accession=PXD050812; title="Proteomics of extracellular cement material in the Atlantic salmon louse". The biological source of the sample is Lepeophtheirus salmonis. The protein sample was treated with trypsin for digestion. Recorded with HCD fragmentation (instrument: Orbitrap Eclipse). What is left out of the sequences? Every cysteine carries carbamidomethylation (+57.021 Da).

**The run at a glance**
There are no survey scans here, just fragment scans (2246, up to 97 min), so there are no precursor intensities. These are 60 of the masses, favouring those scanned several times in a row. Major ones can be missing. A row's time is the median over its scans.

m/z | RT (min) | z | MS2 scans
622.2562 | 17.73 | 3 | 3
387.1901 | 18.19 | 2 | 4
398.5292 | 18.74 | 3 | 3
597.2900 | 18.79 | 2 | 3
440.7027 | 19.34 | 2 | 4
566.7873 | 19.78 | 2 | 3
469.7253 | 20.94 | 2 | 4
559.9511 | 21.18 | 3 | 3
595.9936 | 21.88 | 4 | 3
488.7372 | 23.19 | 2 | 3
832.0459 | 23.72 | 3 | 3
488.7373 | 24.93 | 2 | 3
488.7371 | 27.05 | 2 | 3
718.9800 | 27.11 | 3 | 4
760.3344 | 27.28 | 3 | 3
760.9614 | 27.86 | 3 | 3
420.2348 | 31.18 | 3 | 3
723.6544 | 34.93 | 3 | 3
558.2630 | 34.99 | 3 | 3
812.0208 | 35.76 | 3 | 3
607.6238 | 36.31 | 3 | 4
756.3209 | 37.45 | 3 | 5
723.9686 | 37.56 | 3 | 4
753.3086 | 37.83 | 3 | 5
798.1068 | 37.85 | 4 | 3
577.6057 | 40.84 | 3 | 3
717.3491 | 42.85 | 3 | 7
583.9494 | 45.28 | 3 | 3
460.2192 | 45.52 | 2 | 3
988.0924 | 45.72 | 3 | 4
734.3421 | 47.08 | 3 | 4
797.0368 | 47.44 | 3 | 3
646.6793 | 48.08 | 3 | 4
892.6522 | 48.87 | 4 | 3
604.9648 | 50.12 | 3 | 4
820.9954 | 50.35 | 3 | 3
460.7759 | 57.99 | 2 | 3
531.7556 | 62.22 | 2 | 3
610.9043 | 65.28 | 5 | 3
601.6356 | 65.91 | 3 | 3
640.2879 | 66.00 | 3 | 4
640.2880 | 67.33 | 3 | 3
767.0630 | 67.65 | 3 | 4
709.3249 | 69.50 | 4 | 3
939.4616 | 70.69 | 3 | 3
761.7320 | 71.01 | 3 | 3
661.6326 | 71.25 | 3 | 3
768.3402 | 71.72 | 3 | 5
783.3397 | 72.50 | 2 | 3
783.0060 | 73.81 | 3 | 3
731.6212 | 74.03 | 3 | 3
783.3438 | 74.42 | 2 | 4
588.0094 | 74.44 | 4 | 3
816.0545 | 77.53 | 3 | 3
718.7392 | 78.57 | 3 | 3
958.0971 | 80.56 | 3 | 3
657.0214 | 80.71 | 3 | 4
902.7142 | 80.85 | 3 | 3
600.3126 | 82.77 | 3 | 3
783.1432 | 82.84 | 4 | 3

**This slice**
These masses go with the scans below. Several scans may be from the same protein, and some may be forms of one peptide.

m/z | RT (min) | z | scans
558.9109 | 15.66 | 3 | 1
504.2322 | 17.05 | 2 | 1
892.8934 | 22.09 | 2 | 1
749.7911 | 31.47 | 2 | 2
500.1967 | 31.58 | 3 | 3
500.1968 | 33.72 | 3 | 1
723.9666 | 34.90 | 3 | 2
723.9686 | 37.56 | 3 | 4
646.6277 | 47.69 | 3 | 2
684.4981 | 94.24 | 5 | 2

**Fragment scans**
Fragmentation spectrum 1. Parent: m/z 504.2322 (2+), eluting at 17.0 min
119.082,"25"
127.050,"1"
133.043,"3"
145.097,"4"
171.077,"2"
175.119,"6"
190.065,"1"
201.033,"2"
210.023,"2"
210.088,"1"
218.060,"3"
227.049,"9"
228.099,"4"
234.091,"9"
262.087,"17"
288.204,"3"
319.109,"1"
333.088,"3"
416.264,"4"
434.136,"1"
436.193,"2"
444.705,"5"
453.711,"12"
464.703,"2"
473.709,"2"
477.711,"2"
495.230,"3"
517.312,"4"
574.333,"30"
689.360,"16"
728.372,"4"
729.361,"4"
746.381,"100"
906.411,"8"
Top hit: TCGDGTQIR
Confidence: secure
Alternatives: none found
Source protein: Female cement gland secreted 1 (LSAA_1793, A0A649ZUQ4)
Peak assignments: [(175.12, "y_1"), (288.20, "y_2"), (416.26, "y_3"), (517.31, "y_4"), (574.33, "y_5"), (689.36, "y_6"), (746.38, "y_7"), (906.41, "y_8"), (453.71, "y_8(2+)"), (262.09, "b_2"), (319.11, "b_3"), (434.14, "b_4"), (728.37, "y_7-H2O"), (729.36, "y_7-NH3"), (444.71, "y_8-H2O(2+)"), (234.09, "a_2"), (495.23, "p-H2O(2+)"), (190.07, "internal-CG-CO"), (218.06, "internal-CG"), (333.09, "internal-CGD"), (133.04, "C(cam) immonium")]

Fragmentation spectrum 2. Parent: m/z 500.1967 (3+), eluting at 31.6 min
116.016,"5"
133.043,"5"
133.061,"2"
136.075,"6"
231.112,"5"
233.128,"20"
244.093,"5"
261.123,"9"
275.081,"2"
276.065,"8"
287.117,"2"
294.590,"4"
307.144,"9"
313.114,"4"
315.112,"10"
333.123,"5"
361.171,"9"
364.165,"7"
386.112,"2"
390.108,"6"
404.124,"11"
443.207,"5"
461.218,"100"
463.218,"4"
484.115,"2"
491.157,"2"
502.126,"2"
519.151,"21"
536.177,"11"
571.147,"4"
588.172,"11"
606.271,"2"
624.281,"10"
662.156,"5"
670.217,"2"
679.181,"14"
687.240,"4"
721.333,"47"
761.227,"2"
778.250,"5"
Top hit: DCNECVPYPGCK
Confidence: secure
Alternatives: none found
Source protein: Female cement gland secreted 1 (LSAA_1793, A0A649ZUQ4)
Peak assignments: [(307.14, "y_2"), (364.17, "y_3"), (461.22, "y_4"), (231.11, "y_4(2+)"), (624.28, "y_5"), (721.33, "y_6"), (361.17, "y_6(2+)"), (276.07, "b_2"), (390.11, "b_3"), (519.15, "b_4"), (679.18, "b_5"), (778.25, "b_6"), (443.21, "y_4-H2O"), (502.13, "b_4-NH3"), (662.16, "b_5-NH3"), (761.23, "b_6-NH3"), (491.16, "a_4"), (233.13, "internal-PY-CO"), (244.09, "internal-NE"), (261.12, "internal-PY"), (275.08, "internal-CN"), (315.11, "internal-PGC"), (386.11, "internal-CNE-H2O"), (404.12, "internal-CNE"), (133.04, "C(cam) immonium"), (136.08, "Y immonium")]

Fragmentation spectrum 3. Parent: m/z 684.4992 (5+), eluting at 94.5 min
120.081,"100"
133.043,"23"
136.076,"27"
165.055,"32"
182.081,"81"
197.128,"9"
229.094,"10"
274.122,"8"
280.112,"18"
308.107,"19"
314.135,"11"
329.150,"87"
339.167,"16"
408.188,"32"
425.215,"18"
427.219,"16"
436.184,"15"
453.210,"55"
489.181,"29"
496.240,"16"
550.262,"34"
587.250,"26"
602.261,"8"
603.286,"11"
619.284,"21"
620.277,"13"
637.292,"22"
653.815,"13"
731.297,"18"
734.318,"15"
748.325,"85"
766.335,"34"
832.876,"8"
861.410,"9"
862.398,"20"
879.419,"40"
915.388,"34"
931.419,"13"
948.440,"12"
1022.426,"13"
Top hit: NGHCITHPFQCECIDGWTGLDCSKPICR
Confidence: uncertain
Alternatives: none found
Source protein: Female cement gland secreted 1 (LSAA_1793, A0A649ZUQ4), if the peptide is right
Peak assignments: [(603.29, "y_10(2+)"), (653.82, "y_11(2+)"), (832.88, "y_14(2+)"), (274.12, "b_7(3+)"), (120.08, "F immonium"), (133.04, "C(cam) immonium")]

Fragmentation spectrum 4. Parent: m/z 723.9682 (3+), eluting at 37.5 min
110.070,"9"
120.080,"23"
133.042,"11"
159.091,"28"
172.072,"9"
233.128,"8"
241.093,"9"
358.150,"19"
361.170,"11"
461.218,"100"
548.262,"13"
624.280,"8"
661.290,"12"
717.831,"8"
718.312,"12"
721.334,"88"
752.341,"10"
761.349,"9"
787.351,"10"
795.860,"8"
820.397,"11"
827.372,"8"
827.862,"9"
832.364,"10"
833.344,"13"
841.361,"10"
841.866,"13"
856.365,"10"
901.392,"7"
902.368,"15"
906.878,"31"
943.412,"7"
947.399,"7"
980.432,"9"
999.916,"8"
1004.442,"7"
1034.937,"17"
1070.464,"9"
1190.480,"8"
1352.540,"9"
Relative to scan 2, this peptide measures about 671.31 Da heavier. The peaks in common include that scan's y_4, y_5, y_6 and y_6(2+). Moved by the same mass: scan 2's b_4 to 1190.48 (b_10 here).
Top hit: NGWTGRDCNECVPYPGCK
Confidence: secure
Alternatives: none found
Source protein: Female cement gland secreted 1 (LSAA_1793, A0A649ZUQ4)
Peak assignments: [(461.22, "y_4"), (624.28, "y_5"), (721.33, "y_6"), (361.17, "y_6(2+)"), (820.40, "y_7"), (980.43, "y_8"), (856.37, "y_14(2+)"), (906.88, "y_15(2+)"), (999.92, "y_16(2+)"), (172.07, "b_2"), (358.15, "b_3"), (787.35, "b_7"), (1190.48, "b_10"), (133.04, "C(cam) immonium"), (159.09, "W immonium")]

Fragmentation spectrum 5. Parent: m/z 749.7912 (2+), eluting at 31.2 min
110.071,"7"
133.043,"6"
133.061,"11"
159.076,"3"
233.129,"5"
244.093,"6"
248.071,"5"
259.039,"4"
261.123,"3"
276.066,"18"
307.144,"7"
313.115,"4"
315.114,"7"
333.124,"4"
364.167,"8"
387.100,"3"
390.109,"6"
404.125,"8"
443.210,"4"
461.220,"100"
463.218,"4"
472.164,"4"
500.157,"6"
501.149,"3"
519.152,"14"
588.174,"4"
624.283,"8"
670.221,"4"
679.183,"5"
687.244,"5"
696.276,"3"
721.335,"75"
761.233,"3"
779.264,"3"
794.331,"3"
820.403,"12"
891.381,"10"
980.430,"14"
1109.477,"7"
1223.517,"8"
The same neutral mass as scan 2, at another charge and at about the same time. Recurring here: scan 2's b_3, b_4, b_5, y_2, y_3, y_4, y_5 and y_6.
Top hit: DCNECVPYPGCK
Confidence: secure
Alternatives: none found
Source protein: Female cement gland secreted 1 (LSAA_1793, A0A649ZUQ4)
Peak assignments: [(307.14, "y_2"), (364.17, "y_3"), (461.22, "y_4"), (624.28, "y_5"), (721.34, "y_6"), (820.40, "y_7"), (980.43, "y_8"), (1109.48, "y_9"), (1223.52, "y_10"), (276.07, "b_2"), (390.11, "b_3"), (519.15, "b_4"), (679.18, "b_5"), (443.21, "y_4-H2O"), (761.23, "b_6-NH3"), (248.07, "a_2"), (233.13, "internal-PY-CO"), (244.09, "internal-NE"), (261.12, "internal-PY"), (315.11, "internal-PGC"), (404.13, "internal-CNE"), (133.04, "C(cam) immonium")]

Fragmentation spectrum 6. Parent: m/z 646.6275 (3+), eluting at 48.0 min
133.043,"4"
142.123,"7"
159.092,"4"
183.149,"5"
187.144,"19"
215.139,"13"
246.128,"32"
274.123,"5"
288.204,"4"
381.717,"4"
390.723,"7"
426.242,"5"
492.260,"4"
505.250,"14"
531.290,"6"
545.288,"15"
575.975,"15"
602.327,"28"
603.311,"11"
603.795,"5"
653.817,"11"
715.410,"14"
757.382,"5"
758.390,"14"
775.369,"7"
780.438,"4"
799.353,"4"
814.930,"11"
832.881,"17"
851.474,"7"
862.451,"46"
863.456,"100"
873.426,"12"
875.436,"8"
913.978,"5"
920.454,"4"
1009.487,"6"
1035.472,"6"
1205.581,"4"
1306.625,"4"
Top hit: CIDGWTGLDCSKPICR
Confidence: probable
Alternatives: none found
Source protein: Female cement gland secreted 1 (LSAA_1793, A0A649ZUQ4)
Peak assignments: [(545.29, "y_4"), (920.45, "y_7"), (1035.47, "y_8"), (1205.58, "y_10"), (1306.63, "y_11"), (653.82, "y_11(2+)"), (775.37, "y_13(2+)"), (832.88, "y_14(2+)"), (274.12, "b_2"), (133.04, "a_1"), (246.13, "a_2"), (159.09, "W immonium")]

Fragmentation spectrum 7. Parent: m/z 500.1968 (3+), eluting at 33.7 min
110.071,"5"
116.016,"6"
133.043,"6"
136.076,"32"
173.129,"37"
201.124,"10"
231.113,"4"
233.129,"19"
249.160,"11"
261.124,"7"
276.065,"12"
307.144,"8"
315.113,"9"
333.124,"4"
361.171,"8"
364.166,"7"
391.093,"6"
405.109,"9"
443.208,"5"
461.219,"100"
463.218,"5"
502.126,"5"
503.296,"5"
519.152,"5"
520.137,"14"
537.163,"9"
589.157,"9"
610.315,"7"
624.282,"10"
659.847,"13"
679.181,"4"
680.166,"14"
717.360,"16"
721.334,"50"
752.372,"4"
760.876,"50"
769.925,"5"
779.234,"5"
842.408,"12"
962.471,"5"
Same precursor as scan 2, but 2 min later. Shared peaks include scan 2's b_5, y_2, y_3, y_4, y_4(2+), y_5, y_6 and y_6(2+).
Top hit: DCNECVPYPGCK
Confidence: secure
Alternatives: none found
Source protein: Female cement gland secreted 1 (LSAA_1793, A0A649ZUQ4)
Peak assignments: [(307.14, "y_2"), (364.17, "y_3"), (461.22, "y_4"), (231.11, "y_4(2+)"), (624.28, "y_5"), (721.33, "y_6"), (361.17, "y_6(2+)"), (276.07, "b_2"), (519.15, "b_4"), (679.18, "b_5"), (443.21, "y_4-H2O"), (502.13, "b_4-NH3"), (233.13, "internal-PY-CO"), (261.12, "internal-PY"), (315.11, "internal-PGC"), (133.04, "C(cam) immonium"), (136.08, "Y immonium")]

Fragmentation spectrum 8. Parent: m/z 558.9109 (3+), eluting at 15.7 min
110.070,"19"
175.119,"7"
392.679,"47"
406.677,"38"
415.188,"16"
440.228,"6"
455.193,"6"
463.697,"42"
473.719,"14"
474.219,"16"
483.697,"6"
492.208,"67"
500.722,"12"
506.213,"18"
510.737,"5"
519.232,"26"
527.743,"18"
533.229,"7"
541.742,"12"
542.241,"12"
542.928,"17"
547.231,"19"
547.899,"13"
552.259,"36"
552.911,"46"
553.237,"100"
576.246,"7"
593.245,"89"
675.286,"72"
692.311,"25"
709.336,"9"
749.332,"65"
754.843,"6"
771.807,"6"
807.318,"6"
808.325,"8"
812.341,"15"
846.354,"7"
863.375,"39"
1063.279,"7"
Top hit: ARTCADHNGVSGNCR
Confidence: secure
Alternatives: none found
Source protein: Female cement gland secreted 1 (LSAA_1793, A0A649ZUQ4)
Peak assignments: [(175.12, "y_1"), (506.21, "y_4"), (593.25, "y_5"), (692.31, "y_6"), (749.33, "y_7"), (863.38, "y_8"), (500.72, "y_9(2+)"), (675.29, "b_6"), (812.34, "b_7"), (406.68, "b_7(2+)"), (463.70, "b_8(2+)"), (492.21, "b_9(2+)"), (541.74, "b_10(2+)"), (846.35, "y_8-NH3"), (483.70, "b_9-NH3(2+)"), (533.23, "b_10-NH3(2+)"), (552.91, "p-H2O(3+)"), (553.24, "p-NH3(3+)"), (110.07, "H immonium"), (542.24, "b_10(2+)+i")]

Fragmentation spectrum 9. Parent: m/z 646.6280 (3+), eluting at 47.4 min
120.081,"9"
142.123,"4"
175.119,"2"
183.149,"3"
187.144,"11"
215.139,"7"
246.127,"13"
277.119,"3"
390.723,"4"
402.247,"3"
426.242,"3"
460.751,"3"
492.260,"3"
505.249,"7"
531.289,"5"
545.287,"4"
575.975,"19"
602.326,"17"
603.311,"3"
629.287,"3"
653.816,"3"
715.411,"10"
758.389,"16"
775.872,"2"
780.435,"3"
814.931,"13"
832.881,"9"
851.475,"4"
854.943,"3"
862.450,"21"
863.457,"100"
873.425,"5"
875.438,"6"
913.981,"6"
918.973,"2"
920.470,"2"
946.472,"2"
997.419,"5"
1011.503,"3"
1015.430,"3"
The same precursor as scan 6. The peaks in common include that scan's y_4, y_11(2+) and y_14(2+).
Top hit: CIDGWTGLDCSKPICR
Confidence: favoured
Alternatives: none found
Source protein: Female cement gland secreted 1 (LSAA_1793, A0A649ZUQ4), if the peptide is right
Peak assignments: [(175.12, "y_1"), (545.29, "y_4"), (653.82, "y_11(2+)"), (832.88, "y_14(2+)"), (246.13, "a_2")]

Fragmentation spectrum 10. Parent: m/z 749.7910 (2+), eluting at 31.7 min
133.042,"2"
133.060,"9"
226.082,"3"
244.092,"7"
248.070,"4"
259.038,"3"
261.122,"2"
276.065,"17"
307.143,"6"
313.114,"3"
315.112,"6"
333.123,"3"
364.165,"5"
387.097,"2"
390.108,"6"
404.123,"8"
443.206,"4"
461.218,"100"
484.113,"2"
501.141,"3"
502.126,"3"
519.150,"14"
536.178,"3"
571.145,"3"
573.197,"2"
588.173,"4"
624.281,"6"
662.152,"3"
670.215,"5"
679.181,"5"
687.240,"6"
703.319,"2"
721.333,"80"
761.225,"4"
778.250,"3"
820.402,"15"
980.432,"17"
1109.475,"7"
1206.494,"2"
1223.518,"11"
The same precursor as scan 5. Shared peaks include that scan's y_3, y_4, y_5, y_6, y_7, y_8, y_9 and y_10.
Top hit: DCNECVPYPGCK
Confidence: secure
Alternatives: none found
Source protein: Female cement gland secreted 1 (LSAA_1793, A0A649ZUQ4)
Peak assignments: [(307.14, "y_2"), (364.17, "y_3"), (461.22, "y_4"), (624.28, "y_5"), (721.33, "y_6"), (820.40, "y_7"), (980.43, "y_8"), (1109.48, "y_9"), (1223.52, "y_10"), (276.07, "b_2"), (390.11, "b_3"), (519.15, "b_4"), (679.18, "b_5"), (778.25, "b_6"), (443.21, "y_4-H2O"), (1206.49, "y_10-NH3"), (501.14, "b_4-H2O"), (502.13, "b_4-NH3"), (662.15, "b_5-NH3"), (761.23, "b_6-NH3"), (248.07, "a_2"), (226.08, "internal-NE-H2O"), (244.09, "internal-NE"), (261.12, "internal-PY"), (315.11, "internal-PGC"), (404.12, "internal-CNE"), (133.04, "C(cam) immonium")]

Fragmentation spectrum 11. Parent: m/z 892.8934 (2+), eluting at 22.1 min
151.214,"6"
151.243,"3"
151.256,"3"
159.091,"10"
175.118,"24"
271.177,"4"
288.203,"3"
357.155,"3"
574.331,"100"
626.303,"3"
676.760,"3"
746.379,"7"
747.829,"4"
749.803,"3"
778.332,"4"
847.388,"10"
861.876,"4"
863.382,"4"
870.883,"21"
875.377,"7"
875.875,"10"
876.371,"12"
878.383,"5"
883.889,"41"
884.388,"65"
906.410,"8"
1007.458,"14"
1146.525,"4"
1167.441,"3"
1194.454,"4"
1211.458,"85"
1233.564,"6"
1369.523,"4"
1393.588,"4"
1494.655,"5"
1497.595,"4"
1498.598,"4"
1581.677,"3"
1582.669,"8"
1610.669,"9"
Compared with scan 1, the neutral mass is about 777.32 Da heavier. Recurring here: scan 1's y_1, y_2, y_5, y_7 and y_8. Moved by the same mass: scan 1's b_4 to 1211.46 (b_10 here).
Top hit: WSTCSRTCGDGTQIR
Confidence: secure
Alternatives: none found
Source protein: Female cement gland secreted 1 (LSAA_1793, A0A649ZUQ4)
Peak assignments: [(175.12, "y_1"), (288.20, "y_2"), (574.33, "y_5"), (746.38, "y_7"), (906.41, "y_8"), (1007.46, "y_9"), (778.33, "b_6"), (1211.46, "b_10"), (1369.52, "b_12"), (1497.60, "b_13"), (1610.67, "b_14"), (271.18, "y_2-NH3"), (1146.53, "y_10-NH3"), (1233.56, "y_11-NH3"), (1393.59, "y_12-NH3"), (1494.66, "y_13-NH3"), (747.83, "y_13-NH3(2+)"), (1581.68, "y_14-NH3"), (357.16, "b_3-H2O"), (676.76, "b_12-NH3(2+)"), (1582.67, "a_14"), (883.89, "p-H2O(2+)"), (884.39, "p-NH3(2+)"), (159.09, "W immonium"), (1498.60, "b_13+i")]

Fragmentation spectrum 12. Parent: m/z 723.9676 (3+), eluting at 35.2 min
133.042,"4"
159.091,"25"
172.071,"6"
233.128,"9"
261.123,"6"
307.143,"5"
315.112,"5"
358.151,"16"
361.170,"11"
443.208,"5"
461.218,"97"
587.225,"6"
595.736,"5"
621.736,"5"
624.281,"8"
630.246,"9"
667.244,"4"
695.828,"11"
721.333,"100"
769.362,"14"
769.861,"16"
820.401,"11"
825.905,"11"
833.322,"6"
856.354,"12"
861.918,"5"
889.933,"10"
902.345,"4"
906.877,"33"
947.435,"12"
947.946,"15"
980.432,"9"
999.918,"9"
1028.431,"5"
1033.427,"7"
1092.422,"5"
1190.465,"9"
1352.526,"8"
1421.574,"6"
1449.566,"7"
The same precursor as scan 4, but 2 min earlier. Recurring here: that scan's y_5, y_6, y_6(2+), y_7, y_8, y_14(2+), y_15(2+) and y_16(2+).
Top hit: NGWTGRDCNECVPYPGCK
Confidence: secure
Alternatives: none found
Source protein: Female cement gland secreted 1 (LSAA_1793, A0A649ZUQ4)
Peak assignments: [(307.14, "y_2"), (461.22, "y_4"), (624.28, "y_5"), (721.33, "y_6"), (361.17, "y_6(2+)"), (820.40, "y_7"), (980.43, "y_8"), (856.35, "y_14(2+)"), (906.88, "y_15(2+)"), (999.92, "y_16(2+)"), (1028.43, "y_17(2+)"), (172.07, "b_2"), (358.15, "b_3"), (1190.47, "b_10"), (595.74, "b_10(2+)"), (1449.57, "b_12"), (443.21, "y_4-H2O"), (587.23, "b_10-NH3(2+)"), (667.24, "b_11-NH3(2+)"), (1421.57, "a_12"), (233.13, "internal-PY-CO"), (261.12, "internal-PY"), (315.11, "internal-PGC"), (133.04, "C(cam) immonium"), (159.09, "W immonium")]

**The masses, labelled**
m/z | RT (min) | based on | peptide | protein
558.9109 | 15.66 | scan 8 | ARTCADHNGVSGNCR | Female cement gland secreted 1 (A0A649ZUQ4)
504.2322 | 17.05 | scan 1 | TCGDGTQIR | Female cement gland secreted 1 (A0A649ZUQ4)
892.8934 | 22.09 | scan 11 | WSTCSRTCGDGTQIR | Female cement gland secreted 1 (A0A649ZUQ4)
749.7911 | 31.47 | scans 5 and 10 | DCNECVPYPGCK | Female cement gland secreted 1 (A0A649ZUQ4)
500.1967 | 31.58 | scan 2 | DCNECVPYPGCK | Female cement gland secreted 1 (A0A649ZUQ4)
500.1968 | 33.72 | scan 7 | DCNECVPYPGCK | Female cement gland secreted 1 (A0A649ZUQ4)
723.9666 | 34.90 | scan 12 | NGWTGRDCNECVPYPGCK | Female cement gland secreted 1 (A0A649ZUQ4)
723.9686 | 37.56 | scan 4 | NGWTGRDCNECVPYPGCK | Female cement gland secreted 1 (A0A649ZUQ4)
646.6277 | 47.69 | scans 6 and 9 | CIDGWTGLDCSKPICR | Female cement gland secreted 1 (A0A649ZUQ4)
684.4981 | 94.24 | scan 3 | NGHCITHPFQCECIDGWTGLDCSKPICR (uncertain) | Female cement gland secreted 1 (A0A649ZUQ4), if the peptide is right

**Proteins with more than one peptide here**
- Scans 1, 2, 4, 5, 6, 7, 8, 10, 11 and 12: 6 peptides of Female cement gland secreted 1 (LSAA_1793, A0A649ZUQ4). These scans cover residues 187-202, 222-239 and 270-299 of its 896 residues. Scans 3 and 9 may belong here too.